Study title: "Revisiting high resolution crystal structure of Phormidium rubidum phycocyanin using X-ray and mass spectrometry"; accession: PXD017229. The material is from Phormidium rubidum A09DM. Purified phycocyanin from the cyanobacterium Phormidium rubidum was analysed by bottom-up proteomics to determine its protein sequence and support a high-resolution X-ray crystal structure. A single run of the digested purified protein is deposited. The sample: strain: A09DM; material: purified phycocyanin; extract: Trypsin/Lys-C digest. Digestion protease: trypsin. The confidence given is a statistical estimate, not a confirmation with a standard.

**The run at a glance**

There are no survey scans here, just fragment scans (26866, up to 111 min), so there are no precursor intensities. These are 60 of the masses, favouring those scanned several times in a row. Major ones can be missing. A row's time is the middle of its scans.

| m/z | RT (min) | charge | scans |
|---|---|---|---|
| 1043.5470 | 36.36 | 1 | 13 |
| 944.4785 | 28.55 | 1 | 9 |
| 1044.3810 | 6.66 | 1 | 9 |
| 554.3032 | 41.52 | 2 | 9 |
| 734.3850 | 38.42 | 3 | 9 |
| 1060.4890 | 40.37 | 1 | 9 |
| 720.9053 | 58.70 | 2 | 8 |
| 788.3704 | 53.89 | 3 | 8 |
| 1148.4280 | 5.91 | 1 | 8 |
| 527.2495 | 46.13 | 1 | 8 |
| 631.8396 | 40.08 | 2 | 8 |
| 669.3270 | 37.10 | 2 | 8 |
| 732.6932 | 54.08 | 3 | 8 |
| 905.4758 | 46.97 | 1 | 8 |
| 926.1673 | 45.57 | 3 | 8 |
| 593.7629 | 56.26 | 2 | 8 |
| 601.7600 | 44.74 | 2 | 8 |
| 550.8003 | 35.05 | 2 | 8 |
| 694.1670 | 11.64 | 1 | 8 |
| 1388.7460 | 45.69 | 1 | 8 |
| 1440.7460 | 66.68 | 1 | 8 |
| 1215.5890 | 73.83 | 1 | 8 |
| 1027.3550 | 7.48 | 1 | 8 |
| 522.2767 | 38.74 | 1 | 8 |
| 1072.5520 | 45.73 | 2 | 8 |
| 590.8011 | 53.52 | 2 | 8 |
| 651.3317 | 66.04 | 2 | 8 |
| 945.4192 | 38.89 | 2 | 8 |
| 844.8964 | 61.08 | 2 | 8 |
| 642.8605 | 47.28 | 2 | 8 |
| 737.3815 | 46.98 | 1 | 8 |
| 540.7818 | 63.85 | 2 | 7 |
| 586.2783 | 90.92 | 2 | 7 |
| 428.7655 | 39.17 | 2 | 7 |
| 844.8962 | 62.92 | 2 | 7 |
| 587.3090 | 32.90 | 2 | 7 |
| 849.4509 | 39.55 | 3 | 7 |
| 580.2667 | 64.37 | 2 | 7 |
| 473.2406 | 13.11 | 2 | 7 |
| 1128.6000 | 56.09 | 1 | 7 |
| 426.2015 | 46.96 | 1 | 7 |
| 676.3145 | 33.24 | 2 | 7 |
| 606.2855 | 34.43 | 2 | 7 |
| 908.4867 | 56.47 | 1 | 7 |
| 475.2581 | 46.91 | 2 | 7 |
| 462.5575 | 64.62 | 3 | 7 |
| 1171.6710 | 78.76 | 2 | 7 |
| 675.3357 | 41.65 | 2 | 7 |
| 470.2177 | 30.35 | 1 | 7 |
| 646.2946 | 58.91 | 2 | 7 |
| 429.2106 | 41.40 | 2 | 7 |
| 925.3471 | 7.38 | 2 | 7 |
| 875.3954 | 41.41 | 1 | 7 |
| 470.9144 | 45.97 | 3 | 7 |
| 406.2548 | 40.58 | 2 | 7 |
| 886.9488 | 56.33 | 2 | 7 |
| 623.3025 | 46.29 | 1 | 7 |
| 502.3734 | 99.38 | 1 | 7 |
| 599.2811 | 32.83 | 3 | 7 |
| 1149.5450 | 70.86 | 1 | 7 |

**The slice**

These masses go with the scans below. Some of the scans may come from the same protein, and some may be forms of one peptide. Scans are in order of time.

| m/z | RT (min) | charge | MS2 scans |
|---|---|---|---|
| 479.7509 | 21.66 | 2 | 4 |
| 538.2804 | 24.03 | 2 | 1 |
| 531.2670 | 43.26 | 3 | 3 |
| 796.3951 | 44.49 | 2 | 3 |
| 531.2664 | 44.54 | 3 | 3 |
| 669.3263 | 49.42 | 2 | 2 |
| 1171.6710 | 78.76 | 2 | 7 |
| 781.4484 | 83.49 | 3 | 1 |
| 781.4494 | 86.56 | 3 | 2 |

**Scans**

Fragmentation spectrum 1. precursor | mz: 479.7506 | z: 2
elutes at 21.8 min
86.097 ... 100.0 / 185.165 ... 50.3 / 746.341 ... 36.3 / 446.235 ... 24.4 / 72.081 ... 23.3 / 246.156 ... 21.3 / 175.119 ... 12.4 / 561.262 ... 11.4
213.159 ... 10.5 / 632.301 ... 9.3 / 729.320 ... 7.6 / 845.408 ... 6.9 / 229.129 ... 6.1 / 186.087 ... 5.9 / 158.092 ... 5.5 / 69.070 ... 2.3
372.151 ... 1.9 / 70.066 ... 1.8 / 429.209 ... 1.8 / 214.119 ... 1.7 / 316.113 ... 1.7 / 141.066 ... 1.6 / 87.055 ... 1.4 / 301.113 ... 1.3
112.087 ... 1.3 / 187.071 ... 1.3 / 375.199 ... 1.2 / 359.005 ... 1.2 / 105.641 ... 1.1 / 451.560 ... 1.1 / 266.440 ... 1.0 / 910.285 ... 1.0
Ions assigned:
86.10	imm(L/I)
185.17	a2
746.34	y7
446.24	y4
72.08	imm(V)
246.16	y2
175.12	y1
561.26	y5
213.16	b2
632.30	y6
729.32	y7-NH3
845.41	y8
229.13	y2-NH3
186.09	int NA
158.09	y1-NH3
372.15	int NADA
429.21	y4-NH3
214.12	int VN
316.11	int DAE
87.06	imm(N)
301.11	int NAD
112.09	imm(R-NH3)
187.07	int AD
375.20	y3
Likeliest peptide: IVNADAEAR, 99%
Protein: Allophycocyanin (NIES30_01775, A0A1U7JAT3, Phormidium tenue)

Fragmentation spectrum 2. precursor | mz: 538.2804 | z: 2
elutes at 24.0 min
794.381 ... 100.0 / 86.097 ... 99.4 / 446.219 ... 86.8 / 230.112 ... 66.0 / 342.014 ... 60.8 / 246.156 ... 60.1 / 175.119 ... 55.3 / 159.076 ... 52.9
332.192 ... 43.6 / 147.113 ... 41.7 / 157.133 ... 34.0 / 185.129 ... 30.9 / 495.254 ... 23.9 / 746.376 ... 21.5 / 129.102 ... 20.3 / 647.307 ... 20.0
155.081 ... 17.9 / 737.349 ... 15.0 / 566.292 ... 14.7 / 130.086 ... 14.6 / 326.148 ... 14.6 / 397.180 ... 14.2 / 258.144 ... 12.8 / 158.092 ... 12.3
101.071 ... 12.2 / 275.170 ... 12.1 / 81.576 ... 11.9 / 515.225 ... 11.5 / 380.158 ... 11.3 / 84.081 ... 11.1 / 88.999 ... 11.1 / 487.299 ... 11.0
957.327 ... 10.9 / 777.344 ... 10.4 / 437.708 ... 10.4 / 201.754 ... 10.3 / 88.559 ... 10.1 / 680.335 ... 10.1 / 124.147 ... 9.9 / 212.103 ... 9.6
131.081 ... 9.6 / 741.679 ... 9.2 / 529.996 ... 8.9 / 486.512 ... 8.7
Ions assigned:
794.38	y8
86.10	imm(L/I)
446.22	y9^2
332.19	y3
147.11	y1
157.13	a2
185.13	b2
495.25	y4
129.10	y1-H2O
155.08	int PG
566.29	y5
130.09	y1-NH3
326.15	int PGGN
397.18	int PGGNA
258.14	y2-NH3
101.07	imm(Q)
275.17	y2
84.08	imm(K-NH3)
777.34	y8-NH3
437.71	y9-NH3^2
680.34	y6
212.10	int PGG
Likeliest peptide: IAPGGNAYGQK, 99%
Protein: Allophycocyanin (NIES30_12465, A0A1U7J520, Phormidium tenue)

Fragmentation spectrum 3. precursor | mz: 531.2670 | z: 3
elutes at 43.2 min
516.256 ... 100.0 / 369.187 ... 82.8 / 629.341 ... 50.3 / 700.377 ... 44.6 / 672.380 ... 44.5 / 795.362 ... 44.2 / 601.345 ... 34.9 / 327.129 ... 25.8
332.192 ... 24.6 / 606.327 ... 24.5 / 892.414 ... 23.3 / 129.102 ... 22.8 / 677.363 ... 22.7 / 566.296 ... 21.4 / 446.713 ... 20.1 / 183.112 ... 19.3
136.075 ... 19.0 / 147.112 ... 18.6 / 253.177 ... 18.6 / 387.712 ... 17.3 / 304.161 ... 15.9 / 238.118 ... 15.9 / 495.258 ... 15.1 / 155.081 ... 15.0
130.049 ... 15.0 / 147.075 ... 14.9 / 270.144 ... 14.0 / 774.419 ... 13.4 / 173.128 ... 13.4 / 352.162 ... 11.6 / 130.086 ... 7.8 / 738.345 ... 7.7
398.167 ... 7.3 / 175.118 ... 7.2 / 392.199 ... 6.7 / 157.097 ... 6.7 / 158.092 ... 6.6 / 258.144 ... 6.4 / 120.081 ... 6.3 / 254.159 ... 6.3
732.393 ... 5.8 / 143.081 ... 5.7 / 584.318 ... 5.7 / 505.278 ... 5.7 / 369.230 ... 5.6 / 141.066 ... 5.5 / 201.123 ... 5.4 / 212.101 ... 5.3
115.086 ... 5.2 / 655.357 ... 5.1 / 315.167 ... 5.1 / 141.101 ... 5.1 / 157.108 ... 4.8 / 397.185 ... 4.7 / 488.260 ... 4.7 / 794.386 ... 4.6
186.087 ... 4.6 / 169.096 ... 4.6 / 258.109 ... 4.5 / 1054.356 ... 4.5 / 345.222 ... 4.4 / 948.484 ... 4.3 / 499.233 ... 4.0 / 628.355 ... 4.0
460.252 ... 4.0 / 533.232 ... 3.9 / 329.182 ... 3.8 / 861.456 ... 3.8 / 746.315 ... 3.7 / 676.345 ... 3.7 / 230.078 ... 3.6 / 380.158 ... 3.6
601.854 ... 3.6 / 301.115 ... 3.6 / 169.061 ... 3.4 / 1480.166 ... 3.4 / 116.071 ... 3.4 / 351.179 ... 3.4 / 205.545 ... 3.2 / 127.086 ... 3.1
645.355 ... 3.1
Against scan 2, the neutral mass is about 516.23 Da heavier. Shared peaks include that scan's y1, y3, y4 and y5.
Ions assigned:
516.26	b4
369.19	b3
629.34	b5
700.38	b6
672.38	a6
795.36	y8
601.35	a5
327.13	int PGGN[Deamidated]
332.19	y3
892.41	y9
129.10	y1-H2O
566.30	y5
446.71	y9^2
136.08	imm(Y)
147.11	y1
495.26	y4
155.08	int PG
352.16	b3-NH3
130.09	y1-NH3
738.35	y7
398.17	int PGGN[Deamidated]A
158.09	int GQ-CO
258.14	y2-NH3
120.08	imm(F)
254.16	b2
212.10	int PGG
315.17	y3-NH3
141.10	int AP-CO
488.26	a4
186.09	int GQ
169.10	int AP
499.23	b4-NH3
230.08	int GGN[Deamidated]
301.12	int GGN[Deamidated]A
351.18	b3-H2O
127.09	int PG-CO
Likeliest peptide: RPDFIAPGGN[Deamidated]AYGQK, 98%
Protein: Allophycocyanin (NIES30_12465, A0A1U7J520, Phormidium tenue)

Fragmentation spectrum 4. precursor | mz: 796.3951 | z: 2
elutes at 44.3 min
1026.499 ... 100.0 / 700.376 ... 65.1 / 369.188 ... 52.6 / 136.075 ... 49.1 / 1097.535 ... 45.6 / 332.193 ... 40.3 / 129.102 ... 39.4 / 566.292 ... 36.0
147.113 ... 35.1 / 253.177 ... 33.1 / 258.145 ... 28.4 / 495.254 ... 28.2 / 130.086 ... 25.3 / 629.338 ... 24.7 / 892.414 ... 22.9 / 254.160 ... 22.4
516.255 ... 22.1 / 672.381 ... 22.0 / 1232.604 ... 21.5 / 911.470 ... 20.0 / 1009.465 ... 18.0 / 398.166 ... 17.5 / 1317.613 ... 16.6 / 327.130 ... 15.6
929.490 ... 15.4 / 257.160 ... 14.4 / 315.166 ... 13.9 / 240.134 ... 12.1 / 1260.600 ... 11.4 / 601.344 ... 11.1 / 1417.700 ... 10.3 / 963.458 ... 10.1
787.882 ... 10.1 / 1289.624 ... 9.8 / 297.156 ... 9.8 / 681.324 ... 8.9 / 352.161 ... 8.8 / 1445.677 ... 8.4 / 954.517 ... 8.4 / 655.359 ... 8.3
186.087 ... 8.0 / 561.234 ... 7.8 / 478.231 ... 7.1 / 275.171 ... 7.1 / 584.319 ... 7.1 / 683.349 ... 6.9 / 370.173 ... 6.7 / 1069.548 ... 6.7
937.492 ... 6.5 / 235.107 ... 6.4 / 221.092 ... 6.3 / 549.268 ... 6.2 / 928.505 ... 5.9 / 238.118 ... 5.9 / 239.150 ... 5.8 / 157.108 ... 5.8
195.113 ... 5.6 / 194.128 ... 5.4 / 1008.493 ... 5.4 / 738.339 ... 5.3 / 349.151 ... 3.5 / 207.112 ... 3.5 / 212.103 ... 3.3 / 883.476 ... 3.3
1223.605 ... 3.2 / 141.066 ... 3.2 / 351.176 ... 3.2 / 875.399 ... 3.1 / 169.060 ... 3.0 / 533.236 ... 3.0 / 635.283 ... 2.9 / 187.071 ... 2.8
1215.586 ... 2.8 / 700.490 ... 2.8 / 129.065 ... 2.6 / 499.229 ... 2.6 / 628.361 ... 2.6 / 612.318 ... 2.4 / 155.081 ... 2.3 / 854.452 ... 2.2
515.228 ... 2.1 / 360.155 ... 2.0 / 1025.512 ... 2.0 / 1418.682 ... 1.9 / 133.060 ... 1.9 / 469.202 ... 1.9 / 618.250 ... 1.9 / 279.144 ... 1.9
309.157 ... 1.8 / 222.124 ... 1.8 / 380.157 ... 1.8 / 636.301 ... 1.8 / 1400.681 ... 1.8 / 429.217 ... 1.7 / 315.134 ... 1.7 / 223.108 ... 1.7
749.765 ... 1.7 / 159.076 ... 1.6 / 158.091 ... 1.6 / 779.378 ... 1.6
Same neutral mass as scan 3, in a different charge state. The peaks in common include scan 3's b5, b6, y1, y3, y4, y5, y7 and y9.
Ions assigned:
1026.50	b10
700.38	b6
369.19	b3
136.08	imm(Y)
1097.54	b11
332.19	y3
129.10	y1-H2O
566.29	y5
147.11	y1
258.15	y2-NH3
495.25	y4
130.09	y1-NH3
629.34	b5
892.41	y9
254.16	b2
516.26	b4
672.38	a6
1232.60	a12
911.47	b9
1009.47	b10-NH3
398.17	int PGGN[Deamidated]A
1317.61	b13
327.13	int PGGN[Deamidated]
257.16	y2-H2O
315.17	y3-NH3
1260.60	b12
601.34	a5
963.46	y10
787.88	parent-NH3^2
1289.62	a13
681.32	y6
352.16	b3-NH3
1445.68	b14
186.09	int GQ
478.23	y4-NH3
275.17	y2
683.35	b6-NH3
235.11	int AY
221.09	int YG
549.27	b11^2
1008.49	b10-H2O
738.34	y7
349.15	int YGQ
207.11	int AY-CO
212.10	int PGG
883.48	a9
1223.61	y12
351.18	b3-H2O
187.07	int N[Deamidated]A
499.23	b4-NH3
155.08	int PG
854.45	b8
360.16	int PDF
159.08	int N[Deamidated]A-CO
158.09	int GQ-CO
Likeliest peptide: RPDFIAPGGN[Deamidated]AYGQK, 99%
Protein: Allophycocyanin (NIES30_12465, A0A1U7J520, Phormidium tenue)

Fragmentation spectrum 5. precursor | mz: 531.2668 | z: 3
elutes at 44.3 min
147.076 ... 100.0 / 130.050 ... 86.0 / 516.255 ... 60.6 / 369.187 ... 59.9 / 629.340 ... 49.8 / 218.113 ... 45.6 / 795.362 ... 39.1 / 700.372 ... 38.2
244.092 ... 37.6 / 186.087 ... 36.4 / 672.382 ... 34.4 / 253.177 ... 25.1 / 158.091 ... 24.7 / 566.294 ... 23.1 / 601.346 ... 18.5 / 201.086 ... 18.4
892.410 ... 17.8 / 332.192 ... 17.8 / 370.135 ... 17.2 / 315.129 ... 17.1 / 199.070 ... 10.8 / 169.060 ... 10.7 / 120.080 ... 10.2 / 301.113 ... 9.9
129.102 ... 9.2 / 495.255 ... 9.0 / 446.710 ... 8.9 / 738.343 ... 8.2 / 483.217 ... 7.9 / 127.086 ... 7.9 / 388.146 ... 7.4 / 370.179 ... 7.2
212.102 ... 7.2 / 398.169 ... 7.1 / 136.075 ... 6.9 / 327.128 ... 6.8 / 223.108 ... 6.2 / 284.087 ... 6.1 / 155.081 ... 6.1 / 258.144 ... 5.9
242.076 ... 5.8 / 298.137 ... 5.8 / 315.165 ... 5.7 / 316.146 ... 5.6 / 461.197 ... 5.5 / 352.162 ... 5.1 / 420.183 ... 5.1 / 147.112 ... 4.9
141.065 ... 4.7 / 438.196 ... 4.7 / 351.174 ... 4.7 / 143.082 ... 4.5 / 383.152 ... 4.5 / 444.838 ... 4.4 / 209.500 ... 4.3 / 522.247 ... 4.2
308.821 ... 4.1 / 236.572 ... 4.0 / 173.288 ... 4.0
Same precursor as scan 3. Shared peaks include scan 3's y1, y3, y4, y5, y7, y8, y9 and y9^2.
Ions assigned:
516.26	b4
369.19	b3
629.34	b5
795.36	y8
700.37	b6
244.09	int GN[Deamidated]A
672.38	a6
566.29	y5
601.35	a5
892.41	y9
332.19	y3
120.08	imm(F)
301.11	int GGN[Deamidated]A
129.10	y1-H2O
495.26	y4
446.71	y9^2
738.34	y7
212.10	int PGG
136.08	imm(Y)
327.13	int PGGN[Deamidated]
258.14	y2-NH3
315.17	y3-NH3
352.16	b3-NH3
420.18	int AYGQ
147.11	y1
438.20	y9-NH3^2
351.17	b3-H2O
Likeliest peptide: RPDFIAPGGN[Deamidated]AYGQK, 98%
Protein: Allophycocyanin (NIES30_12465, A0A1U7J520, Phormidium tenue)

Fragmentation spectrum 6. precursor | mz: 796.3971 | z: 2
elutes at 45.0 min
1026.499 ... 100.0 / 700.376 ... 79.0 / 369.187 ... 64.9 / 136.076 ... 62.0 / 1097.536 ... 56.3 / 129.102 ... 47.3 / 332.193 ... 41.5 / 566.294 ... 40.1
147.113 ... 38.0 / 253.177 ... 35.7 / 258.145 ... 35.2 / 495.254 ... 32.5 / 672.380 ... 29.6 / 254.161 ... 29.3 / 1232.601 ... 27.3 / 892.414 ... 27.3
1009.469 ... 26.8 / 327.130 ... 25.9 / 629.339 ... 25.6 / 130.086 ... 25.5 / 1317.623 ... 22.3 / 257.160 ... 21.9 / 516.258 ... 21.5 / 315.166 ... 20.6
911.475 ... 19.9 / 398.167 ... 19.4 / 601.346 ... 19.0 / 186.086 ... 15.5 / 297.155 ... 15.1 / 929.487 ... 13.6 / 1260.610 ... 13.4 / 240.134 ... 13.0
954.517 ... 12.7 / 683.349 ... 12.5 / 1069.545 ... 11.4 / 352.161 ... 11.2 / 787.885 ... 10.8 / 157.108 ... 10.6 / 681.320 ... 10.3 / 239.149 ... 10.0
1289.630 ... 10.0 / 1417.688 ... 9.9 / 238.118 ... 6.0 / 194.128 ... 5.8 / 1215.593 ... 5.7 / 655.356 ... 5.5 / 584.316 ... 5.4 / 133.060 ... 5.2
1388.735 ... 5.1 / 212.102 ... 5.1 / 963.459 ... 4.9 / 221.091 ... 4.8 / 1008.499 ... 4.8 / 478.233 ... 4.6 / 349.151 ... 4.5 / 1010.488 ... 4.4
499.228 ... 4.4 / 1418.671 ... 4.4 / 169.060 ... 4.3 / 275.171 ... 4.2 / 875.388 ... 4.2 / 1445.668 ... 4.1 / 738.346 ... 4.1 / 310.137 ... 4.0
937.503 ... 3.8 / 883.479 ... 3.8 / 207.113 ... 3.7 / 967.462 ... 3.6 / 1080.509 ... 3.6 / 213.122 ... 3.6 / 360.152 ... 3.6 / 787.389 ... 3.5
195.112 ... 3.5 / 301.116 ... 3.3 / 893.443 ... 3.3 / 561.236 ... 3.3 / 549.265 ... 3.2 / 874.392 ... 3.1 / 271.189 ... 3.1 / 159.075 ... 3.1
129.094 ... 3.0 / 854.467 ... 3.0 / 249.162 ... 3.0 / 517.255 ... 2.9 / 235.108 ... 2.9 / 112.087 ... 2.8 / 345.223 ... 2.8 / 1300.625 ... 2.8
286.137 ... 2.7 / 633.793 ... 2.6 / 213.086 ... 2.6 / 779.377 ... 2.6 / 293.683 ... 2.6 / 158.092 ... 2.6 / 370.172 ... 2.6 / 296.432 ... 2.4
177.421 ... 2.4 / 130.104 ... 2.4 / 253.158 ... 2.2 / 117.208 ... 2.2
Same neutral mass as scan 3, at another charge, but 2 min later. Recurring here: that scan's b5, b6, y1, y3, y4, y5, y7 and y9.
Ions assigned:
1026.50	b10
700.38	b6
369.19	b3
136.08	imm(Y)
1097.54	b11
129.10	y1-H2O
332.19	y3
566.29	y5
147.11	y1
258.15	y2-NH3
495.25	y4
672.38	a6
254.16	b2
1232.60	a12
892.41	y9
1009.47	b10-NH3
327.13	int PGGN[Deamidated]
629.34	b5
130.09	y1-NH3
1317.62	b13
257.16	y2-H2O
516.26	b4
315.17	y3-NH3
911.48	b9
398.17	int PGGN[Deamidated]A
601.35	a5
186.09	int GQ
1260.61	b12
683.35	b6-NH3
1069.55	a11
352.16	b3-NH3
787.89	parent-NH3^2
681.32	y6
1289.63	a13
1417.69	a14
212.10	int PGG
963.46	y10
221.09	int YG
1008.50	b10-H2O
478.23	y4-NH3
349.15	int YGQ
499.23	b4-NH3
1418.67	y14-NH3
275.17	y2
875.39	y9-NH3
1445.67	b14
738.35	y7
883.48	a9
207.11	int AY-CO
1080.51	b11-NH3
360.15	int PDF
787.39	parent-H2O^2
301.12	int GGN[Deamidated]A
549.27	b11^2
235.11	int AY
112.09	imm(R-NH3)
213.09	int PD
158.09	int GQ-CO
130.10	y1-H2O 13C
Likeliest peptide: RPDFIAPGGN[Deamidated]AYGQK, 99%
Protein: Allophycocyanin (NIES30_12465, A0A1U7J520, Phormidium tenue)

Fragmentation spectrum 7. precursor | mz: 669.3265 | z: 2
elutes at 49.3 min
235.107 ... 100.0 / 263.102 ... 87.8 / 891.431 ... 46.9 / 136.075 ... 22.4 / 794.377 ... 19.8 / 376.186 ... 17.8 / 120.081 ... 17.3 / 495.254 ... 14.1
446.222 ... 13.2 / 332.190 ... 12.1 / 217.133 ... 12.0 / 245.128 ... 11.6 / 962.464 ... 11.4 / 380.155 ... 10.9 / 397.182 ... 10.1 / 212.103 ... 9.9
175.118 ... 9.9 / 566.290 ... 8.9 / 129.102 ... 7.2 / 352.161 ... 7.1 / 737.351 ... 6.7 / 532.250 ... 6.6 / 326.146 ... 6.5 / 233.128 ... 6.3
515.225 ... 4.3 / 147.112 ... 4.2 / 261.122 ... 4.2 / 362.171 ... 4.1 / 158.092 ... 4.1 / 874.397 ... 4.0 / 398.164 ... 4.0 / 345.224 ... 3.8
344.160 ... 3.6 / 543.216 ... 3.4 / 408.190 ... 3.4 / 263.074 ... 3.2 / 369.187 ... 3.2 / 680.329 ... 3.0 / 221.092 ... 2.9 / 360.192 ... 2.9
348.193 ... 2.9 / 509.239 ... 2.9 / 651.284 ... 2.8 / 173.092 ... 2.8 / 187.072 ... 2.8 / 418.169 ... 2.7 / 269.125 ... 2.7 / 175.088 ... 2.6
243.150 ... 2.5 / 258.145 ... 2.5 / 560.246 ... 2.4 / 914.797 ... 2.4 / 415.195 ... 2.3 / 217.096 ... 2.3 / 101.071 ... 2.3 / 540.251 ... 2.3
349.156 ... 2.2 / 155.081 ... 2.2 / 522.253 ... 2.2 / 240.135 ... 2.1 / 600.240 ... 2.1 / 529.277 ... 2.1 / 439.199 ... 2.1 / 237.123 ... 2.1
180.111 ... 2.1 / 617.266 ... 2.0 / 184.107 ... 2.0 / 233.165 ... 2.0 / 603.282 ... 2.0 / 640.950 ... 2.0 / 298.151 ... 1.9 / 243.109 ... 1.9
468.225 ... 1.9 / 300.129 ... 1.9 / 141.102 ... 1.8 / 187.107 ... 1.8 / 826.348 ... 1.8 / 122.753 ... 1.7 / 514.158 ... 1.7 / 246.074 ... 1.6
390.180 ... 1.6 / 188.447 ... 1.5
Compared with scan 2, this peptide measures about 262.09 Da heavier. Recurring here: that scan's y1, y3, y4, y5, y6, y8 and y9^2.
Ions assigned:
235.11	a2
263.10	b2
891.43	y9
136.08	imm(Y)
794.38	y8
376.19	b3
120.08	imm(F)
495.25	y4
446.22	y9^2
332.19	y3
962.46	y10
397.18	int PGGNA
212.10	int PGG
566.29	y5
129.10	y1-H2O
737.35	y7
326.15	int PGGN
147.11	y1
874.40	y9-NH3
369.19	y7^2
680.33	y6
221.09	int YG
348.19	a3
258.15	y2-NH3
560.25	int PGGNAY
101.07	imm(Q)
155.08	int PG
243.11	int GNA
300.13	int GGNA
Likeliest peptide: DFIAPGGNAYGQK, 99%
Protein: Allophycocyanin (NIES30_12465, A0A1U7J520, Phormidium tenue)

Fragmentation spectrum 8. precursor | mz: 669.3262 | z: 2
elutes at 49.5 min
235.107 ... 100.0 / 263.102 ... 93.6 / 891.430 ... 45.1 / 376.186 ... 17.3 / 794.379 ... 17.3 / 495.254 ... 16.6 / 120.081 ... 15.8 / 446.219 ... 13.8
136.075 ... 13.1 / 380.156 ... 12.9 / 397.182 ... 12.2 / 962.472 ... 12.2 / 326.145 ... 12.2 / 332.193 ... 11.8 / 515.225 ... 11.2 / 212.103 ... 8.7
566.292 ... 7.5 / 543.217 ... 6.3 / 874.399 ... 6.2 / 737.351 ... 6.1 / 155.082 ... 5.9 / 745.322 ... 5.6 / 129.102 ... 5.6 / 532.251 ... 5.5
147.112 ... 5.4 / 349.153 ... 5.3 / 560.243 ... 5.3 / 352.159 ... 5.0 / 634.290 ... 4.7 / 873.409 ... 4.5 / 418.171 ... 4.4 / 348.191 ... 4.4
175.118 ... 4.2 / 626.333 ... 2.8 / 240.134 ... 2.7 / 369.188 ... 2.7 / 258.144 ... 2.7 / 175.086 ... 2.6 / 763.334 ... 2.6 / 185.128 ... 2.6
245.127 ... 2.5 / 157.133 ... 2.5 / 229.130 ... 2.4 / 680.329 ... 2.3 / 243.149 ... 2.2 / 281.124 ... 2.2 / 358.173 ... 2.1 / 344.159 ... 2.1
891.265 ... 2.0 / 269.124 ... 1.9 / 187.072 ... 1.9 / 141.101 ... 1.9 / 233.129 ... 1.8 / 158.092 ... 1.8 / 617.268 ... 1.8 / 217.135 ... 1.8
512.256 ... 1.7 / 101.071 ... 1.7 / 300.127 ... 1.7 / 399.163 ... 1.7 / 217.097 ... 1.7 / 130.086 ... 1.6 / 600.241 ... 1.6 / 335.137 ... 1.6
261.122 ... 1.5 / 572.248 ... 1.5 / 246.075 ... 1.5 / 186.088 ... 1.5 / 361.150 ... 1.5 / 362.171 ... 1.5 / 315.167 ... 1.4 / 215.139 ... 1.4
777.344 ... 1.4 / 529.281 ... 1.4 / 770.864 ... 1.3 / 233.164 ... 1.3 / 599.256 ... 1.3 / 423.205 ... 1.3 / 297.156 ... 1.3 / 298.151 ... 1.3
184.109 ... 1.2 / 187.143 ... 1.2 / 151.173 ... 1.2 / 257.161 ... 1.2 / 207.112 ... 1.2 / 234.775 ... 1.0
Same precursor as scan 7 and at about the same time. Recurring here: that scan's y4, y5, y6, y7, y8, y9, y9^2 and y10.
Ions assigned:
235.11	a2
263.10	b2
891.43	y9
376.19	b3
794.38	y8
495.25	y4
120.08	imm(F)
446.22	y9^2
136.08	imm(Y)
397.18	int PGGNA
962.47	y10
326.15	int PGGN
332.19	y3
212.10	int PGG
566.29	y5
874.40	y9-NH3
737.35	y7
155.08	int PG
129.10	y1-H2O
147.11	y1
349.15	int NAY
560.24	int PGGNAY
348.19	a3
258.14	y2-NH3
185.13	int IA
157.13	int IA-CO
680.33	y6
358.17	b3-H2O
158.09	int NA-CO
101.07	imm(Q)
300.13	int GGNA
130.09	y1-NH3
186.09	int NA
315.17	y3-NH3
777.34	y8-NH3
257.16	y2-H2O
Likeliest peptide: DFIAPGGNAYGQK, 99%
Protein: Allophycocyanin (NIES30_12465, A0A1U7J520, Phormidium tenue)

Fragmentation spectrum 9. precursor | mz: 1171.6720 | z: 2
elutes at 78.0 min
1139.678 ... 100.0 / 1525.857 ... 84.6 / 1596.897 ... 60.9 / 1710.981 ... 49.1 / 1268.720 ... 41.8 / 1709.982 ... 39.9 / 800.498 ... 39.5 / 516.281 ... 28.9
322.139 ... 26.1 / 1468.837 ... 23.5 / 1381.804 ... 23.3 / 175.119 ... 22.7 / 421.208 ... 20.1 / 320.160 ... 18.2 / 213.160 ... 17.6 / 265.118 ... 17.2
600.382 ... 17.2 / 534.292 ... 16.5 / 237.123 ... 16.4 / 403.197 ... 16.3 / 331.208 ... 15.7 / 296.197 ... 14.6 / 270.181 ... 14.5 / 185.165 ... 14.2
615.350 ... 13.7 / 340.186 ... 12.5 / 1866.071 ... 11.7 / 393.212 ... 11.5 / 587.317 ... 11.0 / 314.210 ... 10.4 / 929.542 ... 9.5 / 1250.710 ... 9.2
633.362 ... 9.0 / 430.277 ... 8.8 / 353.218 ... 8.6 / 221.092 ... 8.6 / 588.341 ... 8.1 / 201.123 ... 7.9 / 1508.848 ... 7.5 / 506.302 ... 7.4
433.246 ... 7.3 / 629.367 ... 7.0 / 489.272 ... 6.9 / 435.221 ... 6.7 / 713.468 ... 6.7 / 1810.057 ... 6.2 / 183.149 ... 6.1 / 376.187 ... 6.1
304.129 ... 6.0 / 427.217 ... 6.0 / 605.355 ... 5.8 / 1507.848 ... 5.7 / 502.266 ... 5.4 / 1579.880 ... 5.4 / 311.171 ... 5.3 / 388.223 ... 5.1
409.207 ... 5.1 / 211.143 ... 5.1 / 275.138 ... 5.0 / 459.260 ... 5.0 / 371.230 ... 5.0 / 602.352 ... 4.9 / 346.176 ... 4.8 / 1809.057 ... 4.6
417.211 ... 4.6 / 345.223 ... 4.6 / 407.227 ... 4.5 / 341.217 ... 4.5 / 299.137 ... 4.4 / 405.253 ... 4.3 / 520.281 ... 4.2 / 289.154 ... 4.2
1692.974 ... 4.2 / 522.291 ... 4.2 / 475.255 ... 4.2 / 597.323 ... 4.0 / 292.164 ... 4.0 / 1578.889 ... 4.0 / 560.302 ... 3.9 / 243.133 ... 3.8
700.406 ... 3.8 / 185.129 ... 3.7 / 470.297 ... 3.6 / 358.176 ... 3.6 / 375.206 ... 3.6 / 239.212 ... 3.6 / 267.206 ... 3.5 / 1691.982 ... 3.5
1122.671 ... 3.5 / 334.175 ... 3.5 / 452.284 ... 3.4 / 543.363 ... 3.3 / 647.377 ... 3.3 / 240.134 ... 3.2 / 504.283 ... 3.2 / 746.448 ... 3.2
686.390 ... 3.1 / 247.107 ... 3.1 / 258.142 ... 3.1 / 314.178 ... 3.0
Ions assigned:
516.28	b5-H2O
175.12	y1
213.16	b2
600.38	y6
534.29	b5
331.21	y3
296.20	b3-H2O
185.17	a2
615.35	b6-H2O
314.21	b3
633.36	b6
430.28	y4
713.47	y7
459.26	b4-H2O
543.36	y5
746.45	b7
Likeliest peptide: LVTYGVLAGDQTPIEAIGIVGVR with an M+1 precursor, 90%
Protein: Allophycocyanin (NIES30_12465, A0A1U7J520, Phormidium tenue)

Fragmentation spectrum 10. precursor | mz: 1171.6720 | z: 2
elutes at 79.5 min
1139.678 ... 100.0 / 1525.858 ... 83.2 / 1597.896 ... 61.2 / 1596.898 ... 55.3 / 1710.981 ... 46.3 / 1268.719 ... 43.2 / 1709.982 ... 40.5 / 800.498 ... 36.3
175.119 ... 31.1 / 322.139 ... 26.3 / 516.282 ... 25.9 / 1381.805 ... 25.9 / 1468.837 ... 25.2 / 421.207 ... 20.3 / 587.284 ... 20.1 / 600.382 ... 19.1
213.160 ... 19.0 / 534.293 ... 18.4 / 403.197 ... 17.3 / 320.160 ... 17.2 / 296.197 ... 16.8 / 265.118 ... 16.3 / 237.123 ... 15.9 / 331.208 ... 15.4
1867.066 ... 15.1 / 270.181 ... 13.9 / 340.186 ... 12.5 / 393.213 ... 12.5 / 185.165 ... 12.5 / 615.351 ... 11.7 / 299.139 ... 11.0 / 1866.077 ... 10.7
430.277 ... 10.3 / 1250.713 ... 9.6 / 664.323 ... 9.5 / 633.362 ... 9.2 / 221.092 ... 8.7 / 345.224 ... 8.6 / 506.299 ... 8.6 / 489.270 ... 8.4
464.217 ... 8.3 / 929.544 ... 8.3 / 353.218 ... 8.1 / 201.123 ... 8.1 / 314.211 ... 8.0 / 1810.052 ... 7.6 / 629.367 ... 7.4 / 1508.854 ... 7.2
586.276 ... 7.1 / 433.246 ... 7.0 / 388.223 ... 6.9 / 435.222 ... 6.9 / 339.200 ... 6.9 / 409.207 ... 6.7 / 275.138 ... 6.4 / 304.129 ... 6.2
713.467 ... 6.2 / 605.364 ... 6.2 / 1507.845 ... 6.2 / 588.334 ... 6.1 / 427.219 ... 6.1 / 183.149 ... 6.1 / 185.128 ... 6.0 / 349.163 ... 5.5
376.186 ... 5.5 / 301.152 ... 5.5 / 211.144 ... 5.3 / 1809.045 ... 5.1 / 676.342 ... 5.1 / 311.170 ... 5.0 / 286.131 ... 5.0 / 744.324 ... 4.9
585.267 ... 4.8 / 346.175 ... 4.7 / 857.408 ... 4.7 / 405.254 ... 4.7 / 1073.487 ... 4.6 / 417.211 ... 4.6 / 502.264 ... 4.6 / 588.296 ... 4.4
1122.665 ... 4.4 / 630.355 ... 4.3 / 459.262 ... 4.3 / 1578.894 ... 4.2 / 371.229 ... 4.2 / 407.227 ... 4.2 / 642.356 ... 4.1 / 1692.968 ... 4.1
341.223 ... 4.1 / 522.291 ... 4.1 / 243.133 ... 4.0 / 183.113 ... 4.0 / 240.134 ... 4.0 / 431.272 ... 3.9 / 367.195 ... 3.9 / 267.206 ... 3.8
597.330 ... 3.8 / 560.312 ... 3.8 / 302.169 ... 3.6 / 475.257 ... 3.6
Ions assigned:
175.12	y1
516.28	b5-H2O
600.38	y6
213.16	b2
534.29	b5
296.20	b3-H2O
331.21	y3
185.17	a2
615.35	b6-H2O
430.28	y4
633.36	b6
506.30	a5
314.21	b3
713.47	y7
605.36	a6
459.26	b4-H2O
Likeliest peptide: LVTYGVLAGDQTPIEAIGIVGVR with an M+1 precursor, 85%
Protein: Allophycocyanin (NIES30_12465, A0A1U7J520, Phormidium tenue)

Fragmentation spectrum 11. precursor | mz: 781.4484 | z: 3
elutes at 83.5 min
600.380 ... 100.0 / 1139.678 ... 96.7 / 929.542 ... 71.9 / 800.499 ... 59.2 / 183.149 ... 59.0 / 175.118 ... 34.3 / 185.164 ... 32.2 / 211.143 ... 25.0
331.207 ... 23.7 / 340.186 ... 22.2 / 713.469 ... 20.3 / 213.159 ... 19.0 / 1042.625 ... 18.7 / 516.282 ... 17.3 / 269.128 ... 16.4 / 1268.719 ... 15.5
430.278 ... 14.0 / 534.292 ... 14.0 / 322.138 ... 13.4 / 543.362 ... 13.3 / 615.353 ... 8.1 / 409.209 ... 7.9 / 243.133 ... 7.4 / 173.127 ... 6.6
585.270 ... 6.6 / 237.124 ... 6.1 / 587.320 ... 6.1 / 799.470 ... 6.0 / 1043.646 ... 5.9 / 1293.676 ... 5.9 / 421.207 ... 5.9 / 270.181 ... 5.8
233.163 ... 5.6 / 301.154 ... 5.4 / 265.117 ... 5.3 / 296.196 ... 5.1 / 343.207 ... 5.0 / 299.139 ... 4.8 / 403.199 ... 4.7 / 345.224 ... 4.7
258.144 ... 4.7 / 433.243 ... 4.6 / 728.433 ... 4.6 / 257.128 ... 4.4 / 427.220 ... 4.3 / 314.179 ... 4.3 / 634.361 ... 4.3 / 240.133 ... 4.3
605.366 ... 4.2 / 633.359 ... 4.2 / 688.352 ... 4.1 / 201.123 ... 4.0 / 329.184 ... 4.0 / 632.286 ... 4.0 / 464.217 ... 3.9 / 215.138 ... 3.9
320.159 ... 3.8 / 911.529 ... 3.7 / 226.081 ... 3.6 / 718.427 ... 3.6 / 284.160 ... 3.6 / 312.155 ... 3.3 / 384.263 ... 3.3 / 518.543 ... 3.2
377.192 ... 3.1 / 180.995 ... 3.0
Ions assigned:
600.38	y6
175.12	y1
185.16	a2
331.21	y3
340.19	int PIE
713.47	y7
213.16	b2
516.28	b5-H2O
430.28	y4
534.29	b5
322.14	int TYG
543.36	y5
615.35	b6-H2O
799.47	b8-H2O
421.21	int VTYG
270.18	int GVL
296.20	b3-H2O
433.24	int YGVL
728.43	b7-H2O
314.18	y3-NH3
634.36	b6 13C
605.37	a6
633.36	b6
320.16	int YGV
Likeliest peptide: LVTYGVLAGDQTPIEAIGIVGVR with an M+1 precursor, 90%
Protein: Allophycocyanin (NIES30_12465, A0A1U7J520, Phormidium tenue)

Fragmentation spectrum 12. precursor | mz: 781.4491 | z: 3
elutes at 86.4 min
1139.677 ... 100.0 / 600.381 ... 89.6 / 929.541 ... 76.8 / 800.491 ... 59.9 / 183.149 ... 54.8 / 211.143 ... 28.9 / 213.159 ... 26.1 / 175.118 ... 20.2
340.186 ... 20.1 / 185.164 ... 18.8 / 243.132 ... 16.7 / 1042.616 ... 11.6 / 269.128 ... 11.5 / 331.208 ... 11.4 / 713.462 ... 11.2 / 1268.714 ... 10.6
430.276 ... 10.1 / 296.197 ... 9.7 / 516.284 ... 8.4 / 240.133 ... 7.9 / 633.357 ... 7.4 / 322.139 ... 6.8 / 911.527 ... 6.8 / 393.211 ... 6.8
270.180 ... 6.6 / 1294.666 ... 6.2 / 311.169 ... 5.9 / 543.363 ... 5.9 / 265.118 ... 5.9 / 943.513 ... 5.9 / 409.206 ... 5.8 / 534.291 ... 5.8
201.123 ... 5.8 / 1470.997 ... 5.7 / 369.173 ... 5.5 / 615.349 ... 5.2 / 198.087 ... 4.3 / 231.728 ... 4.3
Ions assigned:
600.38	y6
213.16	b2
175.12	y1
340.19	int PIE
185.16	a2
331.21	y3
713.46	y7
430.28	y4
296.20	b3-H2O
516.28	b5-H2O
633.36	b6
322.14	int TYG
270.18	int GVL
543.36	y5
534.29	b5
615.35	b6-H2O
Likeliest peptide: LVTYGVLAGDQTPIEAIGIVGVR with an M+1 precursor, 90%
Protein: Allophycocyanin (NIES30_12465, A0A1U7J520, Phormidium tenue)

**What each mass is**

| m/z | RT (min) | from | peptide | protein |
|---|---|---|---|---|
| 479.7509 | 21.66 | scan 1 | IVNADAEAR | Allophycocyanin (A0A1U7JAT3) |
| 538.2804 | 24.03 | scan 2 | IAPGGNAYGQK | Allophycocyanin (A0A1U7J520) |
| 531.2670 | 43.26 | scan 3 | RPDFIAPGGN[Deamidated]AYGQK | Allophycocyanin (A0A1U7J520) |
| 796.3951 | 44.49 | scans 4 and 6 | RPDFIAPGGN[Deamidated]AYGQK | Allophycocyanin (A0A1U7J520) |
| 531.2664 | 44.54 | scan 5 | RPDFIAPGGN[Deamidated]AYGQK | Allophycocyanin (A0A1U7J520) |
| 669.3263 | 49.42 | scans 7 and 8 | DFIAPGGNAYGQK | Allophycocyanin (A0A1U7J520) |
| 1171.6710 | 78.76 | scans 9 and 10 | LVTYGVLAGDQTPIEAIGIVGVR with an M+1 precursor | Allophycocyanin (A0A1U7J520) |
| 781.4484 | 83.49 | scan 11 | LVTYGVLAGDQTPIEAIGIVGVR with an M+1 precursor | Allophycocyanin (A0A1U7J520) |
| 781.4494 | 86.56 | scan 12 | LVTYGVLAGDQTPIEAIGIVGVR with an M+1 precursor | Allophycocyanin (A0A1U7J520) |

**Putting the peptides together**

- Scans 2, 3, 4, 5, 6, 7, 8, 9, 10, 11 and 12: 4 peptides of Allophycocyanin (NIES30_12465, A0A1U7J520, Phormidium tenue). These scans cover residues 62-76 and 91-113 of its 161 residues.